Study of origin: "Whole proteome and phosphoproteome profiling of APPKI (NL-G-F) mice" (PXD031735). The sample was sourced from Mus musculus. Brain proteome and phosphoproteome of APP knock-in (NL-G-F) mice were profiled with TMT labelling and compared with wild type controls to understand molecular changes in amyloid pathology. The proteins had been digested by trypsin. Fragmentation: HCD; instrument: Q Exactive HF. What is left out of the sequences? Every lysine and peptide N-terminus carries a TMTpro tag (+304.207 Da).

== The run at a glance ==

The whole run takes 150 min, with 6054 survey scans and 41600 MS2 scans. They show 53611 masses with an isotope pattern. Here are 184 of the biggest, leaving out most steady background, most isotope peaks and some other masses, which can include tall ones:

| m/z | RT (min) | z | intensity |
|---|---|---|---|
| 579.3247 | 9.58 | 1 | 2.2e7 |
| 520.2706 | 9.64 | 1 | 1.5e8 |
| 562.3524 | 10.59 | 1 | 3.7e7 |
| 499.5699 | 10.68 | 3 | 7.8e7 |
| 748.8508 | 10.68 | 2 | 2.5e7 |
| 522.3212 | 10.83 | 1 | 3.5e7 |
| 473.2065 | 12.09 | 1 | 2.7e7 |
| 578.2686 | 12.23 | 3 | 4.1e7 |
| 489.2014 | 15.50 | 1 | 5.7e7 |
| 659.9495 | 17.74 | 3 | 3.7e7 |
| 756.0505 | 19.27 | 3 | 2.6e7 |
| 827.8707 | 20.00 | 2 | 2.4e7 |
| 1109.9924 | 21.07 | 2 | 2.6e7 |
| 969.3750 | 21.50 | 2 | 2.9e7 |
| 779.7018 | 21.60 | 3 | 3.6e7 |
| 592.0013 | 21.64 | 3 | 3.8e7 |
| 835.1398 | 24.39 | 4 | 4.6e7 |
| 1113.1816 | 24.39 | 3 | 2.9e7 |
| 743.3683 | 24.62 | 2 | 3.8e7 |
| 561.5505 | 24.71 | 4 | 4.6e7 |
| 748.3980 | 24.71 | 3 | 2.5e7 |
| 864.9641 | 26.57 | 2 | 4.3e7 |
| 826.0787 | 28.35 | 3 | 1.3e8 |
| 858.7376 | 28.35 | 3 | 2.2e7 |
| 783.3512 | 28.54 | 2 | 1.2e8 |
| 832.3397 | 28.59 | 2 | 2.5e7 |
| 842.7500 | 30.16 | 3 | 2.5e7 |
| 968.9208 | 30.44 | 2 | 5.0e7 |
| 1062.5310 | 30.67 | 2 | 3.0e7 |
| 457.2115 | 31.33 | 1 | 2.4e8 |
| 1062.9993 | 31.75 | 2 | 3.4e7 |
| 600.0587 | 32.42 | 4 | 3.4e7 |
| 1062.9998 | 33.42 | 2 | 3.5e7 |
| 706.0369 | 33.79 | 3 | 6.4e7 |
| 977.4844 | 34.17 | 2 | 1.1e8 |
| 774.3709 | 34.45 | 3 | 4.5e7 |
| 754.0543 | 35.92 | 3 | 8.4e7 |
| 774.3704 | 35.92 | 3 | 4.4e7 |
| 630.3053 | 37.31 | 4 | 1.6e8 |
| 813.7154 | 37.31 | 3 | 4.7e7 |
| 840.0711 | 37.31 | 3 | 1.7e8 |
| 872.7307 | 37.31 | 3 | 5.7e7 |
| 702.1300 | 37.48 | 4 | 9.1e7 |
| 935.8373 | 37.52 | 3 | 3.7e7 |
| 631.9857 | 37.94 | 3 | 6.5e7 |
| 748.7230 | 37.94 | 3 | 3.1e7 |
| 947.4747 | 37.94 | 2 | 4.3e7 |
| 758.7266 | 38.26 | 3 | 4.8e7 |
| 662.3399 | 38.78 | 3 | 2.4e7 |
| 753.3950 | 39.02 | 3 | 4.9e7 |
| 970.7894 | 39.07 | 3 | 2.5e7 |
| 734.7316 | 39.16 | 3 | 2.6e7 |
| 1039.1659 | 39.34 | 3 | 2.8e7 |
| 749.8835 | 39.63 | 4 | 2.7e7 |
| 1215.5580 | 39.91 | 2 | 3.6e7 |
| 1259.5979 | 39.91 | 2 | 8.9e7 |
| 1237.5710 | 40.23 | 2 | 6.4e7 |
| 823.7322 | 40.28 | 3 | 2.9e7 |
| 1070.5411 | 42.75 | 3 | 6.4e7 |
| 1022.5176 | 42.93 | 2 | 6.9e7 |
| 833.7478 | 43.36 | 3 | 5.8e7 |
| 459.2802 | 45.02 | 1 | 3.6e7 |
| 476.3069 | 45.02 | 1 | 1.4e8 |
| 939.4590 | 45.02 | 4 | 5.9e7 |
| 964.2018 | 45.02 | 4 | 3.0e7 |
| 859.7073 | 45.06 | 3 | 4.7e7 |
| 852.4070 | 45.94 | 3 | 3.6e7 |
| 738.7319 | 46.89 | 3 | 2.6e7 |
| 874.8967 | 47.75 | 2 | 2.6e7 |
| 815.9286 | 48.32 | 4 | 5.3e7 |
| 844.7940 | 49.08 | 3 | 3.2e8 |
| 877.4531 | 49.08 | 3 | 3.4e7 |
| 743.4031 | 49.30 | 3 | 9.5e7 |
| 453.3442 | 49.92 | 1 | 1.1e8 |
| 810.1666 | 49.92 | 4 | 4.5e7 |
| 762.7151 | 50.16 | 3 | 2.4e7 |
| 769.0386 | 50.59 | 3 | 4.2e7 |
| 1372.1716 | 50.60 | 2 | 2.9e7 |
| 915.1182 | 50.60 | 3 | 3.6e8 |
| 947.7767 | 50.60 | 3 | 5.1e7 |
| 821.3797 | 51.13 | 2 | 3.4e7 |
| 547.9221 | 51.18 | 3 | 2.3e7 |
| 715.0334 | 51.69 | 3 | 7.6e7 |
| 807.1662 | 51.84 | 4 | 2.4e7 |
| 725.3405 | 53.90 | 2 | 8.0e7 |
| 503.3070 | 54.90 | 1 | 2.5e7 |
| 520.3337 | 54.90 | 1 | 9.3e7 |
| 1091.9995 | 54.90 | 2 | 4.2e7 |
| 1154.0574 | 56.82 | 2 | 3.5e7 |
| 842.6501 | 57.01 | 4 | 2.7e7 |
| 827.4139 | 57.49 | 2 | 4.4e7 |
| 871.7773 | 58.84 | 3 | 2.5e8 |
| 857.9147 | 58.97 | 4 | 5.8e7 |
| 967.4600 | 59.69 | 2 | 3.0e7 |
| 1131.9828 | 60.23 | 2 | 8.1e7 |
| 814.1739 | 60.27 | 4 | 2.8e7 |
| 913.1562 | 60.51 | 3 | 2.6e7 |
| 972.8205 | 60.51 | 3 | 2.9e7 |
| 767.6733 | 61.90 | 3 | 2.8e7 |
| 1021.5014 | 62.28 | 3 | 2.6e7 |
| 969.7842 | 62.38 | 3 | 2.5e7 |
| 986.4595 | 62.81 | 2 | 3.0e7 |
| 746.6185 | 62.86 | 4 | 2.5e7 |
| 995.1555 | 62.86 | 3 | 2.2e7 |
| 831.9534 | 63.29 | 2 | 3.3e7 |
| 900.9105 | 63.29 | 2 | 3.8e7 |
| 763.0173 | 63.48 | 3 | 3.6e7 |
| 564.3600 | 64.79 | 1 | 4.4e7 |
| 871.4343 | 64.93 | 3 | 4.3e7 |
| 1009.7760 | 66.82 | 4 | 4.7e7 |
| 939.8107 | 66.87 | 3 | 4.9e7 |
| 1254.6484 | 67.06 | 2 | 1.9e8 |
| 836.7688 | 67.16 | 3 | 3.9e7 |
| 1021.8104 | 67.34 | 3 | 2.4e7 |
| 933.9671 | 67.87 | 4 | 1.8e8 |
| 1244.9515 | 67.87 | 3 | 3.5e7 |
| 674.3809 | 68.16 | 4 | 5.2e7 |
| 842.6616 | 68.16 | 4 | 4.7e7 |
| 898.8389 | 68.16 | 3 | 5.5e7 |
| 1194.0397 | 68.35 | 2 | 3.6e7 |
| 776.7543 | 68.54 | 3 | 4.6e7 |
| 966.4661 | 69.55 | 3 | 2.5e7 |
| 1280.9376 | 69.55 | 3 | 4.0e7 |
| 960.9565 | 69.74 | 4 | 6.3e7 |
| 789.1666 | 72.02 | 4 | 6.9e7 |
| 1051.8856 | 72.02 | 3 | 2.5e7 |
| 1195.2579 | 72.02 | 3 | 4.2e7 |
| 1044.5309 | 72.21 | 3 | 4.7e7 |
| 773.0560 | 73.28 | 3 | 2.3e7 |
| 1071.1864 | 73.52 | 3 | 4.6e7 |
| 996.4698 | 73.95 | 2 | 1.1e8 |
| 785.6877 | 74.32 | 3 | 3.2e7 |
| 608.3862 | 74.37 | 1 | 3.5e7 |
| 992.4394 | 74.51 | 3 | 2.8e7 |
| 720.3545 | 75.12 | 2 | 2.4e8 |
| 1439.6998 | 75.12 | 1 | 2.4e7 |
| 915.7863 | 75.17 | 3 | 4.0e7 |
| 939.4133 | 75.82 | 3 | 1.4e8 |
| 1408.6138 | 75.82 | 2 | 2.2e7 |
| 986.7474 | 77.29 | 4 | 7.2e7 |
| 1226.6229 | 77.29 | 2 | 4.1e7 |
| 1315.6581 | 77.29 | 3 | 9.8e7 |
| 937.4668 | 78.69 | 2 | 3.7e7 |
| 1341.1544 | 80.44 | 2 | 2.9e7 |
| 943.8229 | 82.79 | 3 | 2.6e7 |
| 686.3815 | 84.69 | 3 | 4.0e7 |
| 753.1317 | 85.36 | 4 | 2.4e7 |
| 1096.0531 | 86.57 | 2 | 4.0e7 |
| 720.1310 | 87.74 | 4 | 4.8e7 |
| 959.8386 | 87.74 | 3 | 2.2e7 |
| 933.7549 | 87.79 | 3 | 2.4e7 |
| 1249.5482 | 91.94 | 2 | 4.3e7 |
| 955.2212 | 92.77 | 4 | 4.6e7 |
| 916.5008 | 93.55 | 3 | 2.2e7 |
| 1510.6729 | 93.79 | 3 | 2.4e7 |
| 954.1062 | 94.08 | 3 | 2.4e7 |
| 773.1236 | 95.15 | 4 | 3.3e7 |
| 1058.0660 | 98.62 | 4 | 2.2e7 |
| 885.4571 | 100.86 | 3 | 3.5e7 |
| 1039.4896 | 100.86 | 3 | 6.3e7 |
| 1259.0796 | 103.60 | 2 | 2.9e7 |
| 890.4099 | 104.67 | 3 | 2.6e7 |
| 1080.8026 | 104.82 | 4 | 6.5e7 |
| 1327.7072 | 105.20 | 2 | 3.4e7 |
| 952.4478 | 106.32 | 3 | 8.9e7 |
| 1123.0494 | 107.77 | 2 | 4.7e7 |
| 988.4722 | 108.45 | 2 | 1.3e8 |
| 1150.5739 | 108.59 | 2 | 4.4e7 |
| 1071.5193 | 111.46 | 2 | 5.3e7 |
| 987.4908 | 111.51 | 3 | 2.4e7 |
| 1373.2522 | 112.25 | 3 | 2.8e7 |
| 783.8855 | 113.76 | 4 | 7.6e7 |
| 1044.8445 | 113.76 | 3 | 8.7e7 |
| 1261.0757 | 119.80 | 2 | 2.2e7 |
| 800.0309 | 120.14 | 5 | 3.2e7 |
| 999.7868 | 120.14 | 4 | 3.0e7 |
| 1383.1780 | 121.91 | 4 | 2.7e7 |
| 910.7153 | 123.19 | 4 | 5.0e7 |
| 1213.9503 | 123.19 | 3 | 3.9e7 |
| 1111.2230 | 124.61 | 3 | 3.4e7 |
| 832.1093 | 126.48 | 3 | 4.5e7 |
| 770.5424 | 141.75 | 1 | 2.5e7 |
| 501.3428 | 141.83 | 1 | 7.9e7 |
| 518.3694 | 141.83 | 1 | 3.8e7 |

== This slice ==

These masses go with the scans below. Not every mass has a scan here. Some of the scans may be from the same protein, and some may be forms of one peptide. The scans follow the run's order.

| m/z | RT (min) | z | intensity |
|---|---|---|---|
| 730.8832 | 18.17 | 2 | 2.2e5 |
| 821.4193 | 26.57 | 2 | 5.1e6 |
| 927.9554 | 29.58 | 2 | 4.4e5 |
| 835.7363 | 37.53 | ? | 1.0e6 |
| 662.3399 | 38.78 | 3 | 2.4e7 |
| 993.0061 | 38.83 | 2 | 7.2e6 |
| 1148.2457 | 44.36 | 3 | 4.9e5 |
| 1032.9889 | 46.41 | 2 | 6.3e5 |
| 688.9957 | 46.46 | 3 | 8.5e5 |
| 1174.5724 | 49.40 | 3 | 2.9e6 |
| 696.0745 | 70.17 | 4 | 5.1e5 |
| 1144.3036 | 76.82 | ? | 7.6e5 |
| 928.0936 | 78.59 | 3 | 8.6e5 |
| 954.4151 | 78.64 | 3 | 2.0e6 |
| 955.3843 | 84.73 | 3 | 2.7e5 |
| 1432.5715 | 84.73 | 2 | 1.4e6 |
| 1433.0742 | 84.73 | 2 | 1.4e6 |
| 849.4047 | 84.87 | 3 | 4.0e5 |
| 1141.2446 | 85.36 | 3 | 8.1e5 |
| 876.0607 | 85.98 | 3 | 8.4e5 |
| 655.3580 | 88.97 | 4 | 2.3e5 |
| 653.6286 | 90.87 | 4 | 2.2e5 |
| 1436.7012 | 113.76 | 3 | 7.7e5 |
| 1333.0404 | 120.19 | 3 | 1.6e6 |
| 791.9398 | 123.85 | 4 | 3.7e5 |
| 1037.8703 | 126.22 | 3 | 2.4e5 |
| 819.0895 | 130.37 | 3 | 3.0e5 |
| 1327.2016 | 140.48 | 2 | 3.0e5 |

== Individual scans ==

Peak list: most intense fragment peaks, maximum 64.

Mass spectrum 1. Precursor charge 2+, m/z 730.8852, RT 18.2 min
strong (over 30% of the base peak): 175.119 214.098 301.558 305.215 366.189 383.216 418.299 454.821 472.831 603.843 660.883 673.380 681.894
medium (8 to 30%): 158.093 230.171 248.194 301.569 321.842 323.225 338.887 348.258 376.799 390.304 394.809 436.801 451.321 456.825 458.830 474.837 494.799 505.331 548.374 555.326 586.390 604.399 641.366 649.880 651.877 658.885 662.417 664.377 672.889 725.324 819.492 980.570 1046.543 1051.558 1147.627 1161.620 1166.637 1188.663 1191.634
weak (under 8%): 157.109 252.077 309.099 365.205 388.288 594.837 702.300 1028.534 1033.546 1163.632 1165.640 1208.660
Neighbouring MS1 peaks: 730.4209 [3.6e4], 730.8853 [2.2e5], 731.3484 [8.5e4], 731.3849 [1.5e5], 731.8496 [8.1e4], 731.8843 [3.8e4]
Explained peaks: y1 = 175.119, b1 = 418.299, b2 = 505.331, b3 = 604.399, b5 = 819.492, y1-H2O = 157.109, y1-NH3 = 158.093, b3-H2O = 586.390, b9-H3PO4 = 1188.663, b9-H3PO4 2+ = 594.837, a1 = 390.304, precursor-H3PO4 2+ = 681.894, tag ion = 305.215
Matches:
  LSVQSSGS(ph)RR | low, 60%
  LSVQSS(ph)GSRR | very low, 35%
The doubt is over which residue is modified.
From: Exocyst complex component 1 (Exoc1, Q8R3S6)

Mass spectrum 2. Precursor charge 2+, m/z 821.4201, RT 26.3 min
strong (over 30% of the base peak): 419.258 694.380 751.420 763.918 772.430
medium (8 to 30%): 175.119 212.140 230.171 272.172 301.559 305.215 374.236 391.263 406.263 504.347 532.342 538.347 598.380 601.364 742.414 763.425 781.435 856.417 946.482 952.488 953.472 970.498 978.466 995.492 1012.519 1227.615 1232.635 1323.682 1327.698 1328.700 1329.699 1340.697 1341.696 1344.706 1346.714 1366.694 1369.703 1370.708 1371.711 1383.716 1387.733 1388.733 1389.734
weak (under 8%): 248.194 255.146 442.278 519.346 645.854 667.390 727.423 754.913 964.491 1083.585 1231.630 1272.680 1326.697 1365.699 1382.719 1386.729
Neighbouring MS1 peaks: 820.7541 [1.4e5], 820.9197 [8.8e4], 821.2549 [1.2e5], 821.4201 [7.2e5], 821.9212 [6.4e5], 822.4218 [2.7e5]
Explained peaks: y1 = 175.119, y2 = 272.172, y5 = 598.380, y6 = 727.423, b1 = 419.258, b2 = 532.342, y2-NH3 = 255.146, y9-H3PO4 = 1012.519, b3-H3PO4 = 601.364, b6-H3PO4 = 946.482, b9-H3PO4 = 1272.680, a1 = 391.263, a2 = 504.347, precursor-H3PO4 2+ = 772.430, tag ion = 305.215
Matches:
  NLS(ph)SEEVARPR | low, 60%
  NLSS(ph)EEVARPR | low, 40%
The doubt is over which residue is modified.
From: SH3-containing GRB2-like protein 3-interacting protein 1 (Sgip1, Q8VD37)

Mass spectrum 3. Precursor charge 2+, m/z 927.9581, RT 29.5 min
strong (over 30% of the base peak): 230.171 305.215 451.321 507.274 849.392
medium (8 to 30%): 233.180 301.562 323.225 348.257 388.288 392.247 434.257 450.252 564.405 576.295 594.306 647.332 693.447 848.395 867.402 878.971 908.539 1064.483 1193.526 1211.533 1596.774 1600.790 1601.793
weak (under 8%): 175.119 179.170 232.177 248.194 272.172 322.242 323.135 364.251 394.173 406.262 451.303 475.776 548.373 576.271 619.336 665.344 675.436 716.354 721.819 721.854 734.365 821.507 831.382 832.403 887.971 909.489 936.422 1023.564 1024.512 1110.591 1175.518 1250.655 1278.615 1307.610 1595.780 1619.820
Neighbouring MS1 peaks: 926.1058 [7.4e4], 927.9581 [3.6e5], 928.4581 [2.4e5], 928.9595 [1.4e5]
Explained peaks: y1 = 451.321, y2 = 564.405, y3 = 693.447, y4 = 821.507, y5 = 908.539, y6 = 1023.564, b1 = 392.247, b2 = 507.274, b3 = 594.306, b4 = 665.344, y3-H2O = 675.436, y9-H3PO4 = 1250.655, b3-H2O = 576.295, b4-H2O = 647.332, b5-H3PO4 = 734.365, b6-H3PO4 = 849.392, b7-H3PO4 = 936.422, b8-H3PO4 = 1064.483, b9-H3PO4 = 1193.526, a1 = 364.251, precursor-H3PO4 2+ = 878.971, tag ion = 305.215
Matches:
  SDSAS(ph)DSQEIK | fairly high, 95%
From: Glycylpeptide N-tetradecanoyltransferase 2 (Nmt2, O70311)

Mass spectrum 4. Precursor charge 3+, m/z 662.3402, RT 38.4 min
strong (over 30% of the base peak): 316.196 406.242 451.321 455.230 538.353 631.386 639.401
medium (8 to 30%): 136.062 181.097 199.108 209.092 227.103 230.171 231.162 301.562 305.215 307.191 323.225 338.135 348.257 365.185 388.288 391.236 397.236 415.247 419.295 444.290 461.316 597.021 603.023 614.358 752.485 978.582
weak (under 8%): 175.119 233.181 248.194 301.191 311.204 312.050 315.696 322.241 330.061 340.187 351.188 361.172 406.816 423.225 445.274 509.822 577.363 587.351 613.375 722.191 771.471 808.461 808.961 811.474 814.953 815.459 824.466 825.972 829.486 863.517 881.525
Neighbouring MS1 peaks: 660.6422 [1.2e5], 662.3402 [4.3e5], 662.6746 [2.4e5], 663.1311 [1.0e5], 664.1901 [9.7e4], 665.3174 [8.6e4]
Explained peaks: y1 = 451.321, y2 = 538.353, y3 = 639.401, y4 = 752.485, y5 = 881.525, y6 = 978.582, b1 = 461.316, b1 2+ = 231.162, b3 2+ = 365.185, y5-H2O = 863.517, b3-H3PO4 = 631.386, b3-H3PO4 2+ = 316.196, b5-H3PO4 2+ = 455.230, internal PE-CO = 199.108, internal PE-H2O = 209.092, internal PE = 227.103, internal PEL = 340.187, tag ion = 305.215
Matches:
  RST(ph)PT(ph)PELTSK | fairly high, 90%
  RS(ph)TPT(ph)PELTSK | very low, 5%
The doubt is over which residue is modified.
From: SH3-containing GRB2-like protein 3-interacting protein 1 (Sgip1, Q8VD37)

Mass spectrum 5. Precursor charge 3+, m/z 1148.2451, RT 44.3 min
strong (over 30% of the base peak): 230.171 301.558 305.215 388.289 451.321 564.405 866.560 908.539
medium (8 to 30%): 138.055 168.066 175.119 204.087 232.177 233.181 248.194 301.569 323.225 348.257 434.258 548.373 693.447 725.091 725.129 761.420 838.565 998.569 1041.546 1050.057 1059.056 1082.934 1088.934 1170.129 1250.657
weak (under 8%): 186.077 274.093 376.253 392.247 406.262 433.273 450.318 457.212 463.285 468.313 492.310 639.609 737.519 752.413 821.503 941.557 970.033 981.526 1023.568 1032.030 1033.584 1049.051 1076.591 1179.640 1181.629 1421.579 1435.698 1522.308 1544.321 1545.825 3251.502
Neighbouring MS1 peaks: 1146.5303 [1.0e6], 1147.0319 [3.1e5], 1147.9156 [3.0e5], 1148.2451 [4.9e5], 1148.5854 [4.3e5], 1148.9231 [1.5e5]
Explained peaks: y1 = 451.321, y2 = 564.405, y3 = 693.447, y4 = 821.503, y5 = 908.539, y6 = 1023.568, y8 = 1181.629, b1 = 434.258, b2 = 866.560, y9-H3PO4 = 1250.657, b10-NH3 2+ = 981.526, b11-H3PO4 2+ = 998.569, a1 = 406.262, a2 = 838.565, tag ion = 305.215
Matches:
  EKPNS(ph)GGTKSDS(ph)ASDSQEIK via the M+1 peak | very low, 35%
  EKPNSGGTKS(ph)DS(ph)ASDSQEIK via the M+1 peak | very low, 25%
  EKPNSGGT(ph)KSDS(ph)ASDSQEIK via the M+1 peak | very low, 20%
The doubt is over which residue is modified.
From: Glycylpeptide N-tetradecanoyltransferase 2 (Nmt2, O70311)

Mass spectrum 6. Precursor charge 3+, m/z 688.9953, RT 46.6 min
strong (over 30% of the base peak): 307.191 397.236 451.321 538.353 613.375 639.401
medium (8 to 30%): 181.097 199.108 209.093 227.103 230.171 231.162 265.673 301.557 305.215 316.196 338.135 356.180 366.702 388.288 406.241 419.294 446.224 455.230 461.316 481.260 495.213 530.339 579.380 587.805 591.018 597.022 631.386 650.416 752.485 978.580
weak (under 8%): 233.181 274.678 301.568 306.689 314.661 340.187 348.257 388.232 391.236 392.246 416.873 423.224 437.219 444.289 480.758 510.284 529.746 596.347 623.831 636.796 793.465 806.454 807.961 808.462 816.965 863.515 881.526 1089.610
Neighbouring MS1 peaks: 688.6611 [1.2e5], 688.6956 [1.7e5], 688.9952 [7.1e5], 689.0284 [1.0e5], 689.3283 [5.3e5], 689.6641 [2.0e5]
Against scan 4, the neutral mass is about 79.97 Da heavier. The peaks in common include scan 4's b1, b1 2+, y1, y2, y3, y4, y5 and y6.
Explained peaks: y1 = 451.321, y2 = 538.353, y3 = 639.401, y4 = 752.485, y5 = 881.526, y6 = 978.580, b1 = 461.316, b1 2+ = 231.162, b2 2+ = 314.661, y5-H2O = 863.515, b2-H3PO4 = 530.339, b2-H3PO4 2+ = 265.673, b3-H3PO4 2+ = 356.180, b5-H3PO4 2+ = 495.213, internal PEL = 340.187, tag ion = 305.215
Matches:
  RS(ph)T(ph)PT(ph)PELTSK | fairly high, 90%
From: SH3-containing GRB2-like protein 3-interacting protein 1 (Sgip1, Q8VD37)

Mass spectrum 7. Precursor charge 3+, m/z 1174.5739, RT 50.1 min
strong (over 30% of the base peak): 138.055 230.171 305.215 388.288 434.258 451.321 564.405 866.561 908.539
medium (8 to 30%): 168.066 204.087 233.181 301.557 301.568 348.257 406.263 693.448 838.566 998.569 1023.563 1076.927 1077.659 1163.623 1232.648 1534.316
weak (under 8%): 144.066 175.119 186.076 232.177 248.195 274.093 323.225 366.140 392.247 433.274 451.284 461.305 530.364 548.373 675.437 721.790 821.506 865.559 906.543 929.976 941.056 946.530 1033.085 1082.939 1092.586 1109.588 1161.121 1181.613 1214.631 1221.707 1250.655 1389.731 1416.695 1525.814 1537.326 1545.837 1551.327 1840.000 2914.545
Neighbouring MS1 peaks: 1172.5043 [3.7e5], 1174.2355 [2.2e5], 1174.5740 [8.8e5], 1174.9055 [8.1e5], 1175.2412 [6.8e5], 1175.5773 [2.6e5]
Against scan 3, this peptide measures about 1666.80 Da heavier. Recurring here: scan 3's y1, y2, y3, y4, y5 and y6.
Explained peaks: y1 = 451.321, y2 = 564.405, y3 = 693.448, y4 = 821.506, y5 = 908.539, y6 = 1023.563, b1 = 434.258, b2 = 866.561, b4 = 1077.659, b6 = 1221.707, b9 2+ = 906.543, y3-H2O = 675.437, y7-H3PO4 = 1092.586, y8-H3PO4 = 1163.623, b10-H3PO4 2+ = 941.056, b11-H3PO4 2+ = 998.569, a1 = 406.263, a2 = 838.566, internal KP = 530.364, tag ion = 305.215
Matches:
  EKPNSGGTKS(ph)DS(ph)AS(ph)DSQEIK | medium, 65%
  EKPNSGGT(ph)KSDS(ph)AS(ph)DSQEIK | very low, 25%
  EKPNS(ph)GGTKSDS(ph)AS(ph)DSQEIK | very low, 5%
The doubt is over which residue is modified.
From: Glycylpeptide N-tetradecanoyltransferase 2 (Nmt2, O70311)

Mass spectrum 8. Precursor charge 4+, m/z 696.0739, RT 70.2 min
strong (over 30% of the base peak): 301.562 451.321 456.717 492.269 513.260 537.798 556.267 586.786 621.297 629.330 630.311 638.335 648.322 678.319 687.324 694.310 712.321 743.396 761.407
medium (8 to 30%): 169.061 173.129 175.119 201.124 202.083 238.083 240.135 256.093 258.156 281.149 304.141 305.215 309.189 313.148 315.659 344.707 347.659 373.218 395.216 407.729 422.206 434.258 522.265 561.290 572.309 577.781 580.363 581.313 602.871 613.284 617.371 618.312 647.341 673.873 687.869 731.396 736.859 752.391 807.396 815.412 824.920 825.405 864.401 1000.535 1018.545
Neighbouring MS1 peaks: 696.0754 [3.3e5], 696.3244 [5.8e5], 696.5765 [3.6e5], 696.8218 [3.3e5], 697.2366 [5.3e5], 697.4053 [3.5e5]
Explained peaks: y1 = 175.119, y4 = 556.267, b5 2+ = 422.206, b7 2+ = 522.265, b8 2+ = 586.786, b10 2+ = 687.324, b11 2+ = 736.859, y2-CH4SO = 258.156, y3-CH4SO = 395.216, y4-CH4SO = 492.269, y5-H3PO4 2+ = 313.148, y6-H3PO4 = 712.321, b3-H3PO4 = 617.371, b3-H3PO4 2+ = 309.189, b4-H3PO4 2+ = 344.707, b5-H3PO4 2+ = 373.218, b6-H2O 2+ = 456.717, b7-H2O 2+ = 513.260, b8-H3PO4 2+ = 537.798, b8-H2O 2+ = 577.781, b9-H3PO4 2+ = 581.313, b9-H2O 2+ = 621.297, b10-H3PO4 2+ = 638.335, b10-H2O 2+ = 678.319, b11-H3PO4 2+ = 687.869, b12-H3PO4 2+ = 752.391, b14-H2O 2+ = 864.401, internal SL-CO = 173.129, internal SL = 201.124, internal SN = 202.083, tag ion = 305.215
Matches:
  RSS(ph)AGSLESNVEGSIISS(ph)PHM(ox)R | low, 60%
  RS(ph)SAGSLESNVEGSIISS(ph)PHM(ox)R | very low, 35%
The doubt is over which residue is modified.
From: IQ motif and Sec7 domain 1 (Iqsec1, E9PUA3)

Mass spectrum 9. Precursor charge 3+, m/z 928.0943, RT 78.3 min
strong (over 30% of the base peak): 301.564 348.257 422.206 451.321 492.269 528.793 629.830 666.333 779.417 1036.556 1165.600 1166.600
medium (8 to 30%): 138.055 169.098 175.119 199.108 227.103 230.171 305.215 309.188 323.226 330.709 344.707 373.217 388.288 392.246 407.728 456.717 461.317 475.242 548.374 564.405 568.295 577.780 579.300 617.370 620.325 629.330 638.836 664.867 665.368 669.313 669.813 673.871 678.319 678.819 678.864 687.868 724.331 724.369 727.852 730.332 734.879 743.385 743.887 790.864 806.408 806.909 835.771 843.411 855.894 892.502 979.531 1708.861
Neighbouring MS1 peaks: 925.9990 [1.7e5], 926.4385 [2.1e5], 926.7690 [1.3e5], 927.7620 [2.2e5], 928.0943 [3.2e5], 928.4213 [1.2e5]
Explained peaks: y1 = 175.119, y6 = 730.332, b1 = 461.317, b5 = 843.411, b5 2+ = 422.206, y4-CH4SO = 492.269, y5-CH4SO = 579.300, y6-CH4SO = 666.333, y7-CH4SO = 779.417, y8-CH4SO = 892.502, y9-CH4SO = 979.531, y10-CH4SO = 1036.556, y11-CH4SO = 1165.600, b3-H3PO4 = 617.370, b3-H3PO4 2+ = 309.188, b4-H3PO4 2+ = 344.707, b5-H3PO4 2+ = 373.217, b6-H3PO4 2+ = 456.717, b8-H3PO4 2+ = 577.780, b10-H3PO4 2+ = 678.319, b11-H3PO4 2+ = 727.852, tag ion = 305.215, b10-H3PO4 2+ isotope = 678.819, y11-CH4SO isotope = 1166.600
Matches:
  RSS(ph)AGS(ph)LESNVEGSIISSPHM(ox)R via the M+1 peak | medium, 70%
  RS(ph)SAGS(ph)LESNVEGSIISSPHM(ox)R via the M+1 peak | very low, 20%
The doubt is over which residue is modified.
From: IQ motif and Sec7 domain 1 (Iqsec1, E9PUA3)

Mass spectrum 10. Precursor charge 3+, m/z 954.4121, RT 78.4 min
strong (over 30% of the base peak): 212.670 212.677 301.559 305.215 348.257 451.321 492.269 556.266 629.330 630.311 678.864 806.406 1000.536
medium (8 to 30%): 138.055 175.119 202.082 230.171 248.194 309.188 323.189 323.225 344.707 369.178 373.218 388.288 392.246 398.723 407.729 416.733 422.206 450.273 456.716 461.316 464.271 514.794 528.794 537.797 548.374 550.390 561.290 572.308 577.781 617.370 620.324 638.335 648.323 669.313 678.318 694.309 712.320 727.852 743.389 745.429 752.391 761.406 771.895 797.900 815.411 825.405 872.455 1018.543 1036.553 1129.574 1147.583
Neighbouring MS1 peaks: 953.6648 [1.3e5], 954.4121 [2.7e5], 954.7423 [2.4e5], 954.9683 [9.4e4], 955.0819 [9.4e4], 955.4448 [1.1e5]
Explained peaks: y1 = 175.119, y4 = 556.266, b1 = 461.316, b5 2+ = 422.206, y4-CH4SO = 492.269, y6-H3PO4 = 712.320, b3-H3PO4 = 617.370, b3-H3PO4 2+ = 309.188, b4-H3PO4 2+ = 344.707, b5-H3PO4 = 745.429, b5-H3PO4 2+ = 373.218, b6-H3PO4 2+ = 416.733, b6-H2O 2+ = 456.716, b8-H3PO4 2+ = 537.797, b8-H2O 2+ = 577.781, b10-H3PO4 2+ = 638.335, b10-H2O 2+ = 678.318, b11-H2O 2+ = 727.852, b12-H3PO4 2+ = 752.391, tag ion = 305.215
Matches:
  RSS(ph)AGSLESNVEGS(ph)IISS(ph)PHM(ox)R | very low, 20%
  RSS(ph)AGS(ph)LESNVEGSIISS(ph)PHM(ox)R | very low, 20%
  RSS(ph)AGSLES(ph)NVEGSIISS(ph)PHM(ox)R | very low, 15%
  RS(ph)SAGS(ph)LESNVEGSIISS(ph)PHM(ox)R | very low, 5%
The doubt is over which residue is modified.
From: IQ motif and Sec7 domain 1 (Iqsec1, E9PUA3), if the peptide is right

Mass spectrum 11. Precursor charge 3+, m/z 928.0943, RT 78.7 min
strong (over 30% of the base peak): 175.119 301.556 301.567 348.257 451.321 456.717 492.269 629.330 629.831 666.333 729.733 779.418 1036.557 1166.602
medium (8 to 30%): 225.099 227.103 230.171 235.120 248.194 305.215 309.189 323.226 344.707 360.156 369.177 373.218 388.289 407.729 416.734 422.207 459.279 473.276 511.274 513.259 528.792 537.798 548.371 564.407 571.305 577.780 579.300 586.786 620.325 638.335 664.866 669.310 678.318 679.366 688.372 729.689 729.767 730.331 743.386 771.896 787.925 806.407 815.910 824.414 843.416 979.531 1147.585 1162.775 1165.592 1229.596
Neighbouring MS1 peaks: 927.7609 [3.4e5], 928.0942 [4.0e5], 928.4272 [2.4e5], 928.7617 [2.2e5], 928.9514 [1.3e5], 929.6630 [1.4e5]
Explained peaks: y1 = 175.119, y6 = 730.331, y11 = 1229.596, b5 2+ = 422.207, b8 2+ = 586.786, y4-CH4SO = 492.269, y5-CH4SO = 579.300, y6-CH4SO = 666.333, y7-CH4SO = 779.418, y9-CH4SO = 979.531, y10-CH4SO = 1036.557, y11-CH4SO = 1165.592, b3-H3PO4 2+ = 309.189, b4-H3PO4 2+ = 344.707, b5-H3PO4 2+ = 373.218, b6-H3PO4 2+ = 416.734, b6-H2O 2+ = 456.717, b7-H3PO4 2+ = 473.276, b7-H2O 2+ = 513.259, b8-H3PO4 2+ = 537.798, b8-H2O 2+ = 577.780, b10-H3PO4 2+ = 678.318, tag ion = 305.215, y11-CH4SO isotope = 1166.602
Matches:
  RSS(ph)AGSLES(ph)NVEGSIISSPHM(ox)R via the M+1 peak | very low, 35%
  RS(ph)SAGSLES(ph)NVEGSIISSPHM(ox)R via the M+1 peak | very low, 25%
  RSS(ph)AGS(ph)LESNVEGSIISSPHM(ox)R via the M+1 peak | very low, 10%
  RS(ph)SAGS(ph)LESNVEGSIISSPHM(ox)R via the M+1 peak | very low, 5%
The doubt is over which residue is modified.
From: IQ motif and Sec7 domain 1 (Iqsec1, E9PUA3), if the peptide is right

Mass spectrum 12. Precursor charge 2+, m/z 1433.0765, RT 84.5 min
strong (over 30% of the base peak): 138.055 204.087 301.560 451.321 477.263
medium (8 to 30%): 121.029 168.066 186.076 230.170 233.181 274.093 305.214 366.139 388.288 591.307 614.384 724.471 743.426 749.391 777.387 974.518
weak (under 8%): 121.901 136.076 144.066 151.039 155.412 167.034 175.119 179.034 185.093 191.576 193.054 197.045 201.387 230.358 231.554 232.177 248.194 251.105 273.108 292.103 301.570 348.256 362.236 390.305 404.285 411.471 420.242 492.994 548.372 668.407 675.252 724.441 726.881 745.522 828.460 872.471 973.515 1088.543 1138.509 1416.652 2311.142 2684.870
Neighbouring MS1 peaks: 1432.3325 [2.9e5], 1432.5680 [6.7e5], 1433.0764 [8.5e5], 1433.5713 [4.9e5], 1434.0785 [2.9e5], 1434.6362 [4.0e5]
Explained peaks: y1 = 451.321, y2 = 614.384, y3 = 743.426, y4 = 872.471, y5 = 973.515, y6 = 1088.543, b1 = 362.236, b2 = 477.263, b3 = 591.307, b4 = 777.387, b7-H3PO4 = 1138.509, a4 = 749.391, Y immonium = 136.076, tag ion = 305.214, y5 isotope = 974.518
Matches:
  GDNWYS(ph)EDEDT(ph)DTEEYK via the M+1 peak | medium, 80%
  GDNWY(ph)S(ph)EDEDTDTEEYK via the M+1 peak | very low, 10%
  GDNWY(ph)SEDEDT(ph)DTEEYK via the M+1 peak | very low, 5%
The doubt is over which residue is modified.
From: Chaperone Ric-8B (Ric8b, Q80XE1)

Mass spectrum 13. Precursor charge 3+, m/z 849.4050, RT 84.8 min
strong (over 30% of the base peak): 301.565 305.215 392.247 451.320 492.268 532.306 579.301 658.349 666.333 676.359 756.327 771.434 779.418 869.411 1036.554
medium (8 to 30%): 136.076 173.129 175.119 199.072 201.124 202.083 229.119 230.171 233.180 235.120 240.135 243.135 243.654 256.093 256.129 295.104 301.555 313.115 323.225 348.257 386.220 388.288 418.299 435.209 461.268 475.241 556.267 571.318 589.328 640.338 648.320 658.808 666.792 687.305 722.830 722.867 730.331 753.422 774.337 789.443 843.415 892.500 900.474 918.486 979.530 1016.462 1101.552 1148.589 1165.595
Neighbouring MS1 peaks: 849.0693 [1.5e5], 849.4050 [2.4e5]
Explained peaks: y1 = 175.119, y4 = 556.267, y6 = 730.331, y7 = 843.415, b1 = 392.247, b4 = 687.305, b5 = 774.337, b7 = 1016.462, y4-CH4SO = 492.268, y5-CH4SO = 579.301, y6-CH4SO = 666.333, y7-CH4SO = 779.418, y8-CH4SO = 892.500, y9-CH4SO = 979.530, y10-CH4SO = 1036.554, y11-CH4SO = 1165.595, b2-H3PO4 = 461.268, b3-H3PO4 = 532.306, b4-H3PO4 = 589.328, b5-H3PO4 = 676.359, b5-H2O = 756.327, b6-H3PO4 = 789.443, b6-H2O = 869.411, b7-H3PO4 = 918.486, tag ion = 305.215
Matches:
  SS(ph)AGSLESNVEGSIISSPHM(ox)R via the M+1 peak | fairly high, 95%
From: IQ motif and Sec7 domain 1 (Iqsec1, E9PUA3)

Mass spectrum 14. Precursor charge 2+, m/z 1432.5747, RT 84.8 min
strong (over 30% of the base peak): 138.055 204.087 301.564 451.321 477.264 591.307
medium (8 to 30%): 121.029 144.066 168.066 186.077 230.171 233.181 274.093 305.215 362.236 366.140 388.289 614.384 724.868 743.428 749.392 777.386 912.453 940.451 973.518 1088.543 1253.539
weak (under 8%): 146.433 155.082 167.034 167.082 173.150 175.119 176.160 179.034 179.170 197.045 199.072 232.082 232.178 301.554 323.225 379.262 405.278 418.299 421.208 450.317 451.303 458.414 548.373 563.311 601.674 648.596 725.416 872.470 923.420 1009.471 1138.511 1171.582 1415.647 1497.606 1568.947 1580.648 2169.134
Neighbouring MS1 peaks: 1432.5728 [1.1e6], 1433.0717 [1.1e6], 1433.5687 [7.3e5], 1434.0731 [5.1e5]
Explained peaks: y1 = 451.321, y2 = 614.384, y3 = 743.428, y4 = 872.470, y5 = 973.518, y6 = 1088.543, b1 = 362.236, b2 = 477.264, b3 = 591.307, b4 = 777.386, b5 = 940.451, y3-H2O = 725.416, y7-H3PO4 = 1171.582, y9-H3PO4 = 1415.647, b5-NH3 = 923.420, b6-H3PO4 = 1009.471, b7-H3PO4 = 1138.511, b8-H3PO4 = 1253.539, b10-H3PO4 = 1497.606, a3 = 563.311, a4 = 749.392, a5 = 912.453, tag ion = 305.215
Matches:
  GDNWYS(ph)EDEDT(ph)DTEEYK | high, 99%
From: Chaperone Ric-8B (Ric8b, Q80XE1)

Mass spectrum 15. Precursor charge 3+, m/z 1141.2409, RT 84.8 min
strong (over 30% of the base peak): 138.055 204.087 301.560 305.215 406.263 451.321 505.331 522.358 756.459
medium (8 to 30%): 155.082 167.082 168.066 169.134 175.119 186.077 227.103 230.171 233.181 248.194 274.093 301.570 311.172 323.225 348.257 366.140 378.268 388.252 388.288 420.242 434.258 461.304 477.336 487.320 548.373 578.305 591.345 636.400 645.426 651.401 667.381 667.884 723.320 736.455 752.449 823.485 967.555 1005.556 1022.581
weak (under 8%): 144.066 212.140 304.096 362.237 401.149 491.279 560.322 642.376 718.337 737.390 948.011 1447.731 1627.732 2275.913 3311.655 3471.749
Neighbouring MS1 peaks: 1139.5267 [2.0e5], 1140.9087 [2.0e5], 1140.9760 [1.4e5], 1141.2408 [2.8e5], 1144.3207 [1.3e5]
Explained peaks: y1 = 451.321, y2 = 522.358, y3 = 651.401, y4 = 752.449, y5 = 823.485, y7 = 1022.581, b1 = 406.263, b2 = 505.331, y7-NH3 = 1005.556, b2-H2O = 487.320, b5-H3PO4 = 756.459, a1 = 378.268, a2 = 477.336, tag ion = 305.215
Matches:
  TVPAT(ph)PPRTGS(ph)PLTVATGNDQAATEAK via the M+2 peak | low, 50%
  TVPAT(ph)PPRTGSPLTVAT(ph)GN(deam)DQAATEAK via the M+1 peak | very low, 10%
  TVPAT(ph)PPRTGSPLTVAT(ph)GNDQAATEAK via the M+2 peak | very low, 10%
  TVPAT(ph)PPRTGSPLT(ph)VATGNDQAATEAK via the M+2 peak | very low, 10%
From: SH3-containing GRB2-like protein 3-interacting protein 1 (Sgip1, Q8VD37), if the peptide is right

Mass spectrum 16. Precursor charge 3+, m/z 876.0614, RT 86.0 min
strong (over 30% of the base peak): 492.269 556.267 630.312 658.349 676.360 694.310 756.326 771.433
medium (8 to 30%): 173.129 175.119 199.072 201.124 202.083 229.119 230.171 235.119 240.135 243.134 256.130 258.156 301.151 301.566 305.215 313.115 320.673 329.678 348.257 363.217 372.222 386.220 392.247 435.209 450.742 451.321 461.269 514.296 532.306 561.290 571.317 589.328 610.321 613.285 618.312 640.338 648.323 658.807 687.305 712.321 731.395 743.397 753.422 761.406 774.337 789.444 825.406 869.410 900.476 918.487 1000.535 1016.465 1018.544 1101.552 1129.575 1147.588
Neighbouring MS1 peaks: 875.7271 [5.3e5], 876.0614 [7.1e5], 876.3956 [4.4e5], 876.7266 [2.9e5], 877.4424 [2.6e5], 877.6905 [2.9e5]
Explained peaks: y1 = 175.119, y4 = 556.267, b1 = 392.247, b4 = 687.305, b5 = 774.337, b7 = 1016.465, y2-CH4SO = 258.156, y4-CH4SO = 492.269, y6-H3PO4 = 712.321, y7-H3PO4 = 825.406, b2-H3PO4 = 461.269, b3-H3PO4 = 532.306, b4-H3PO4 = 589.328, b5-H3PO4 = 676.360, b5-H2O = 756.326, b6-H3PO4 = 789.444, b6-H2O = 869.410, b7-H3PO4 = 918.487, internal SNV = 301.151, tag ion = 305.215
Matches:
  SS(ph)AGSLESNVEGSIISS(ph)PHM(ox)R via the M+1 peak | medium, 80%
  SS(ph)AGSLESNVEGSIIS(ph)SPHM(ox)R via the M+1 peak | very low, 15%
The doubt is over which residue is modified.
From: IQ motif and Sec7 domain 1 (Iqsec1, E9PUA3)

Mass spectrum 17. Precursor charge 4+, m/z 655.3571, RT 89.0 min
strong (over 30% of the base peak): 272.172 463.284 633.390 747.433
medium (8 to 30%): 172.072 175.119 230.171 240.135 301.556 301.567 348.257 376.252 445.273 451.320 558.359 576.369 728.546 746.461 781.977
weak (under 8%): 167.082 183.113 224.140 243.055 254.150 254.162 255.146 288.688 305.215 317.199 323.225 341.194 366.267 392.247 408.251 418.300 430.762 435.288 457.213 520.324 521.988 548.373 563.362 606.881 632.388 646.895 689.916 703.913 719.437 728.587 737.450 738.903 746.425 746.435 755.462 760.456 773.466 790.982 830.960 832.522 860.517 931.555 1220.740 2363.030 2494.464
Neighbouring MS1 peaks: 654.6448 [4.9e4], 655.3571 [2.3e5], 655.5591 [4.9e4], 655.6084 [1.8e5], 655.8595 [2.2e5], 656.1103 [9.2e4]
Explained peaks: y1 = 175.119, y2 = 272.172, b1 = 376.252, b2 = 463.284, b3 = 576.369, b4 = 633.390, b5 = 747.433, b6 = 860.517, b7 = 931.555, y2-H2O = 254.162, y2-NH3 = 255.146, y3-H3PO4 = 341.194, y7-H3PO4 2+ = 563.362, y8-H3PO4 2+ = 606.881, y10-H3PO4 2+ = 738.903, y12-H3PO4 2+ = 830.960, b2-H2O = 445.273, b3-H2O = 558.359, a1 = 348.257, a2 = 435.288, a3 = 548.373, a5 = 719.437, a6 = 832.522, internal GN = 172.072, tag ion = 305.215
Matches:
  ASIGNIALS(ph)PSPVRKS(ph)PR | fairly high, 85%
  ASIGNIALSPS(ph)PVRKS(ph)PR | very low, 10%
The doubt is over which residue is modified.
From: SH3-containing GRB2-like protein 3-interacting protein 1 (Sgip1, Q8VD37)

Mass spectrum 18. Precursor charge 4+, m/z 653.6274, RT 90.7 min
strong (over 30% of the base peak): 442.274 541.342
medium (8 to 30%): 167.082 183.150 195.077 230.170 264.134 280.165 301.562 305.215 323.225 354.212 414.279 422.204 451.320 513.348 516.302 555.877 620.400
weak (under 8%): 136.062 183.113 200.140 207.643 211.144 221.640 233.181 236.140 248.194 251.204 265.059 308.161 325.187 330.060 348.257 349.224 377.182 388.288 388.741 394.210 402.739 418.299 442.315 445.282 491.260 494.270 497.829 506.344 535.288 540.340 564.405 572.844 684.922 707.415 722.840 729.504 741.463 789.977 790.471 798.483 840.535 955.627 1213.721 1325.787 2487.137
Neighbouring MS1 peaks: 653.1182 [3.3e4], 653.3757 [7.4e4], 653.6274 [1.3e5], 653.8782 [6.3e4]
Explained peaks: y1 = 451.320, y2 2+ = 442.315, y3 2+ = 506.344, y4 2+ = 555.877, y5 2+ = 620.400, y6 2+ = 684.922, y7 2+ = 741.463, y8 2+ = 798.483, b1 = 442.274, b1 2+ = 221.640, b2 = 541.342, y3-NH3 2+ = 497.829, y8-NH3 2+ = 789.977, b4-H3PO4 = 707.415, b4-H3PO4 2+ = 354.212, b5-H3PO4 2+ = 402.739, b7-H3PO4 2+ = 516.302, b8-H3PO4 2+ = 572.844, a1 = 414.279, a2 = 513.348, internal PL-CO = 183.150, internal PL = 211.144, internal PS(ph) = 265.059, internal PLN = 325.187, tag ion = 305.215
Matches:
  HVPS(ph)PLNLEEVQKK via the M+1 peak | high, 99%
From: SH3-containing GRB2-like protein 3-interacting protein 1 (Sgip1, Q8VD37)

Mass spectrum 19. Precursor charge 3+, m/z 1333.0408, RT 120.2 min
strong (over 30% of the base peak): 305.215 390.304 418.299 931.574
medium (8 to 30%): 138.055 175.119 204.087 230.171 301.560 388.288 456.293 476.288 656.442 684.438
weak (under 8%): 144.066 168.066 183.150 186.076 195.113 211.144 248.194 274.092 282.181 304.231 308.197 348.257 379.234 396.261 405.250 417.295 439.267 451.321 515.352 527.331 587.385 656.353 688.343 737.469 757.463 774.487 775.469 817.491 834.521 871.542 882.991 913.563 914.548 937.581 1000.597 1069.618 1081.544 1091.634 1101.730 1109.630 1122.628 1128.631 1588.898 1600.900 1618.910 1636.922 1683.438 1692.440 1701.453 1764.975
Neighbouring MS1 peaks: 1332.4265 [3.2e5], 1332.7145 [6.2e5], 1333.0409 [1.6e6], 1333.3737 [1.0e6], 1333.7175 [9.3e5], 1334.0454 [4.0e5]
Explained peaks: y1 = 175.119, y4 = 456.293, y5 = 527.331, y7 = 737.469, y8 = 834.521, y9 = 931.574, b1 = 418.299, b2 = 515.352, b5 = 1101.730, y4-NH3 = 439.267, y8-NH3 = 817.491, y9-NH3 = 914.548, y10-H3PO4 = 1000.597, y10-NH3 = 1081.544, y16-H3PO4 = 1618.910, b16-H3PO4 2+ = 1091.634, a1 = 390.304, internal PI-CO = 183.150, internal PP = 195.113, internal PI = 211.144, internal PIA = 282.181, internal PPI = 308.197, internal PPIA = 379.234, internal PPPI = 405.250, internal PPPIA = 476.288, internal PGK = 587.385, internal PPGK = 684.438, tag ion = 305.215
Matches:
  LPPGKPGVGDVSRPFS(ph)PPIHSSS(ph)PPPIAPLAR via the M+1 peak | medium, 70%
  LPPGKPGVGDVS(ph)RPFSPPIHSSS(ph)PPPIAPLAR via the M+1 peak | very low, 15%
The doubt is over which residue is modified.
From: SH3-containing GRB2-like protein 3-interacting protein 1 (Sgip1, Q8VD37)

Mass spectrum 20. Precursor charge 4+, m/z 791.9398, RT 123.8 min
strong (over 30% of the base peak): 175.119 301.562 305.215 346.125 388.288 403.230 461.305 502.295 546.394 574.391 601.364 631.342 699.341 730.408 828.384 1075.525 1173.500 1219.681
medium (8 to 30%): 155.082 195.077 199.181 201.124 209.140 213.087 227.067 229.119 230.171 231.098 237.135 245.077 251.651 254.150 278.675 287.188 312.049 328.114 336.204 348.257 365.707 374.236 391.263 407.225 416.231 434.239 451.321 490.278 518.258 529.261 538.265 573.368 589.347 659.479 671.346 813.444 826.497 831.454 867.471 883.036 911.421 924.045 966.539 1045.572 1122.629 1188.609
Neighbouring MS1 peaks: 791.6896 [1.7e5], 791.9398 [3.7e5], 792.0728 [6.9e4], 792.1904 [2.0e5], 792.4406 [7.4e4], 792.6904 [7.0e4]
Explained peaks: y1 = 175.119, y3 = 403.230, y4 = 518.258, y5 = 631.342, y6 = 730.408, y6 2+ = 365.707, y7 = 867.471, y7 2+ = 434.239, y8 = 966.539, y10 = 1122.629, y11 = 1219.681, y12 2+ = 826.497, y13 2+ = 883.036, b3 = 699.341, b4 = 828.384, b7 = 1173.500, b2-H3PO4 = 502.295, b3-H3PO4 = 601.364, b5-H3PO4 = 831.454, b5-H2O = 911.421, b7-H3PO4 = 1075.525, b8-H3PO4 = 1188.609, b11-H3PO4 2+ = 924.045, a3 = 671.346, internal PG = 155.082, internal VE-CO = 201.124, internal VH-CO = 209.140, internal ET-H2O = 213.087, internal ED-H2O = 227.067, internal VE = 229.119, internal ET = 231.098, internal VH = 237.135, internal ED = 245.077, internal PGV = 254.150, internal TED-H2O = 328.114, internal VVH = 336.204, internal TED = 346.125, internal PGVVH = 490.278, internal LK = 546.394, internal PGVVHV = 589.347, internal ILK = 659.479, tag ion = 305.215
Matches:
  S(ph)QVETEDLILKPGVVHVIDIDR via the M+1 peak | high, 99%
From: Aquaporin-4 (Aqp4, A0A5F8MQ17)

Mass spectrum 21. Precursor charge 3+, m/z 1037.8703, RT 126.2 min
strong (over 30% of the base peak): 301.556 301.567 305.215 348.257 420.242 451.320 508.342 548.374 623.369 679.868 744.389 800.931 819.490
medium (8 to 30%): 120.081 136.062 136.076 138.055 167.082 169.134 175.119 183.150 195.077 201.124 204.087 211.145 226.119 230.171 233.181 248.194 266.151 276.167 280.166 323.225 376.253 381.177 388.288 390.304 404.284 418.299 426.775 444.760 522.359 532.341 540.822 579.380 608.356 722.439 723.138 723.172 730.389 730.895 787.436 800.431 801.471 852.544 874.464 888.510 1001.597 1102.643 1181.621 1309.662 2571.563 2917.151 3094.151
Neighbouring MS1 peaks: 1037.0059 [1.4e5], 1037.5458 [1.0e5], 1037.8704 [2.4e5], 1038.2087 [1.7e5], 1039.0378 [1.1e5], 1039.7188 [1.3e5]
Explained peaks: y1 = 451.320, y2 = 508.342, y3 = 623.369, y4 = 722.439, y5 = 819.490, b1 = 420.242, b2 = 852.544, b2 2+ = 426.775, b4 2+ = 540.822, b6 2+ = 679.868, b7 2+ = 744.389, b8 2+ = 800.931, b9 2+ = 874.464, y6-H3PO4 = 888.510, y6-H3PO4 2+ = 444.760, y7-H3PO4 = 1001.597, y8-H3PO4 = 1102.643, F immonium = 120.081, Y immonium = 136.076, tag ion = 305.215
Matches:
  DKPMYDEIFYTLS(ph)PVDGK via the M+1 peak | high, 99%
From: EH domain-containing protein 3 (Ehd3, Q9QXY6)

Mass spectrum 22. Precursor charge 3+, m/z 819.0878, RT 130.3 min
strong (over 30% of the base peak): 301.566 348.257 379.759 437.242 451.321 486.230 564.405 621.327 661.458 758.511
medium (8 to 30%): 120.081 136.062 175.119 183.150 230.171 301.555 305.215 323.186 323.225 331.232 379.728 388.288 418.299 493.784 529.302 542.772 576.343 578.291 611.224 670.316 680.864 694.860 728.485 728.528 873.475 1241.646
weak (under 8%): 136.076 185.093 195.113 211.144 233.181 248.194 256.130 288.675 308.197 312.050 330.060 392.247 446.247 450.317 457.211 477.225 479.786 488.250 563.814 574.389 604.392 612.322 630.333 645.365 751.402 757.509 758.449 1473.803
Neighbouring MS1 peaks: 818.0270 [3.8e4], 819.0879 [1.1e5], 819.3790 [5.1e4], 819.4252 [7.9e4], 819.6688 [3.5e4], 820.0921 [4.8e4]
Explained peaks: y1 = 451.321, y2 = 564.405, y3 = 661.458, y3 2+ = 331.232, y4 = 758.511, y4 2+ = 379.759, b2 = 576.343, b2 2+ = 288.675, b5 2+ = 486.230, b6 2+ = 542.772, b7 2+ = 578.291, b3-H3PO4 = 645.365, b3-H3PO4 2+ = 323.186, b4-H3PO4 = 758.449, b4-H3PO4 2+ = 379.728, b5-H3PO4 = 873.475, b5-H3PO4 2+ = 437.242, b5-H2O 2+ = 477.225, b6-H3PO4 2+ = 493.784, b7-H3PO4 2+ = 529.302, b9-H3PO4 2+ = 670.316, internal LP-CO = 183.150, internal PP = 195.113, internal LP = 211.144, internal LPP = 308.197, F immonium = 120.081, tag ion = 305.215
Matches:
  RDS(ph)LDLAS(ph)DFLPPIK | high, 99%
From: Aquaporin-4 (Aqp4, A0A5F8MQ17)

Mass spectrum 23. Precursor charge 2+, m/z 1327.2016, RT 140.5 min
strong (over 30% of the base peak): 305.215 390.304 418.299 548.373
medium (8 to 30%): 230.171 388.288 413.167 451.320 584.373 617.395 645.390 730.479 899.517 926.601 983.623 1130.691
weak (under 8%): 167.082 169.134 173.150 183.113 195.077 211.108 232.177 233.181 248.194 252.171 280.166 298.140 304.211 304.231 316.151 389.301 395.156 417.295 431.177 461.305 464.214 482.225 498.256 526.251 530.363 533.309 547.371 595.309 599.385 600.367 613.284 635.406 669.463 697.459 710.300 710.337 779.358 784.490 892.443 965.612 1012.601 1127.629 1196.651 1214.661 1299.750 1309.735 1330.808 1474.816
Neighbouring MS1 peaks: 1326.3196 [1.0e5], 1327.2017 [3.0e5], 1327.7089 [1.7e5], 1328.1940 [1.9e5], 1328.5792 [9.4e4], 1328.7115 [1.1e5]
Explained peaks: y1 = 451.320, y2 = 548.373, b1 = 418.299, y2-H2O = 530.363, y3-H3PO4 = 617.395, y4-H3PO4 = 730.479, y6-H3PO4 = 926.601, y7-H3PO4 = 983.623, y8-H3PO4 = 1130.691, y10-H3PO4 = 1330.808, b3-H3PO4 = 584.373, b4-H3PO4 = 697.459, b5-H3PO4 = 784.490, b6-H3PO4 = 899.517, b7-H3PO4 = 1012.601, b8-H3PO4 = 1127.629, b9-H3PO4 = 1214.661, b11-H3PO4 = 1474.816, a1 = 390.304, internal ISD-H2O = 298.140, internal ISD = 316.151, internal SDLD = 431.177, tag ion = 305.215
Matches:
  LPS(ph)ISDLDSIFGPVLS(ph)PK | medium, 80%
  LPSIS(ph)DLDSIFGPVLS(ph)PK | very low, 15%
The doubt is over which residue is modified.
From: SH3-containing GRB2-like protein 3-interacting protein 1 (Sgip1, Q8VD37)

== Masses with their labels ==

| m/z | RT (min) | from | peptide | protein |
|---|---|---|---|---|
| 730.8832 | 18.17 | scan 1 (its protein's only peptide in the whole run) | LSVQSSGS(ph)RR (site uncertain) | Exoc1 (rests on one peptide) |
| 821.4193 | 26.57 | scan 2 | NLS(ph)SEEVARPR (site uncertain) | Sgip1 |
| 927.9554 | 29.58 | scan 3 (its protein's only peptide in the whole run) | SDSAS(ph)DSQEIK | Nmt2 (rests on one peptide) |
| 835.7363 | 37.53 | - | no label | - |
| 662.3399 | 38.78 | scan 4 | RST(ph)PT(ph)PELTSK (site uncertain) | Sgip1 |
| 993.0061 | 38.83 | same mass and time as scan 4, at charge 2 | RST(ph)PT(ph)PELTSK (site uncertain) | Sgip1 |
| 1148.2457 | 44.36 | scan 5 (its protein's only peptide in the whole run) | EKPNS(ph)GGTKSDS(ph)ASDSQEIK via the M+1 peak (site uncertain) | Nmt2 (rests on one peptide) |
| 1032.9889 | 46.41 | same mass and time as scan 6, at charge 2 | RS(ph)T(ph)PT(ph)PELTSK | Sgip1 |
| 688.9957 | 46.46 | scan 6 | RS(ph)T(ph)PT(ph)PELTSK | Sgip1 |
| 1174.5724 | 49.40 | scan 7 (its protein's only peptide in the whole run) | EKPNSGGTKS(ph)DS(ph)AS(ph)DSQEIK (site uncertain) | Nmt2 (rests on one peptide) |
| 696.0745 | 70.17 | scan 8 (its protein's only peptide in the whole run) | RSS(ph)AGSLESNVEGSIISS(ph)PHM(ox)R (site uncertain) | Iqsec1 (rests on one peptide) |
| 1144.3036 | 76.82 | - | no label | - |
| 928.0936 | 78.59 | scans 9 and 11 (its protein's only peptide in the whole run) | RSS(ph)AGS(ph)LESNVEGSIISSPHM(ox)R via the M+1 peak (site uncertain) | Iqsec1 (rests on one peptide) |
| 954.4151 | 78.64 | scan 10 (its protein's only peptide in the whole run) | RSS(ph)AGSLESNVEGS(ph)IISS(ph)PHM(ox)R (only a guess) | Iqsec1, if the peptide is right (rests on one peptide) |
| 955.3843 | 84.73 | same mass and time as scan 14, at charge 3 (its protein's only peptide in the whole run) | GDNWYS(ph)EDEDT(ph)DTEEYK | Ric8b (rests on one peptide) |
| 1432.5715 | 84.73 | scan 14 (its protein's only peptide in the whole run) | GDNWYS(ph)EDEDT(ph)DTEEYK | Ric8b (rests on one peptide) |
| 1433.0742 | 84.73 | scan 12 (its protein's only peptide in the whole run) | GDNWYS(ph)EDEDT(ph)DTEEYK via the M+1 peak (site uncertain) | Ric8b (rests on one peptide) |
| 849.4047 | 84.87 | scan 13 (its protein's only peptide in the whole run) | SS(ph)AGSLESNVEGSIISSPHM(ox)R via the M+1 peak | Iqsec1 (rests on one peptide) |
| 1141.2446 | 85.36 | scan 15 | TVPAT(ph)PPRTGS(ph)PLTVATGNDQAATEAK via the M+2 peak (uncertain) | Sgip1, if the peptide is right |
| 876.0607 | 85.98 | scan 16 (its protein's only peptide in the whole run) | SS(ph)AGSLESNVEGSIISS(ph)PHM(ox)R via the M+1 peak (site uncertain) | Iqsec1 (rests on one peptide) |
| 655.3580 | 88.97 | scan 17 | ASIGNIALS(ph)PSPVRKS(ph)PR (site uncertain) | Sgip1 |
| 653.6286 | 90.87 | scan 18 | HVPS(ph)PLNLEEVQKK via the M+1 peak | Sgip1 |
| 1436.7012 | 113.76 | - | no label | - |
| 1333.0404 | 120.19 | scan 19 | LPPGKPGVGDVSRPFS(ph)PPIHSSS(ph)PPPIAPLAR via the M+1 peak (site uncertain) | Sgip1 |
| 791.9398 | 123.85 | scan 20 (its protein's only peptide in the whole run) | S(ph)QVETEDLILKPGVVHVIDIDR via the M+1 peak | Aqp4 (rests on one peptide) |
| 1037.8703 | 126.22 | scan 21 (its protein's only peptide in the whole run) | DKPMYDEIFYTLS(ph)PVDGK via the M+1 peak | Ehd3 (rests on one peptide) |
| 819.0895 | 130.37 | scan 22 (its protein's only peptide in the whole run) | RDS(ph)LDLAS(ph)DFLPPIK | Aqp4 (rests on one peptide) |
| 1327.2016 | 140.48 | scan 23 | LPS(ph)ISDLDSIFGPVLS(ph)PK (site uncertain) | Sgip1 |

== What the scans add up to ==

- Scans 2, 4, 6, 17, 18, 19 and 23: 6 peptides of SH3-containing GRB2-like protein 3-interacting protein 1 (Sgip1, Q8VD37). These scans cover residues 141-158, 167-188, 285-302, 368-381 and 469-500 of its 806 residues. Scan 15 may belong here too.
- Scans 3, 5 and 7: 2 peptides of Glycylpeptide N-tetradecanoyltransferase 2 (Nmt2, O70311). These scans cover residues 57-76 of its 529 residues.
- Scans 8, 9, 13 and 16: 2 peptides of IQ motif and Sec7 domain 1 (Iqsec1, E9PUA3). These scans cover residues 922-943 of its 1099 residues. Scans 10 and 11 may belong here too.
- Scans 20 and 22: 2 peptides of Aquaporin-4 (Aqp4, A0A5F8MQ17). These scans cover residues 263-284 and 311-325 of its 330 residues.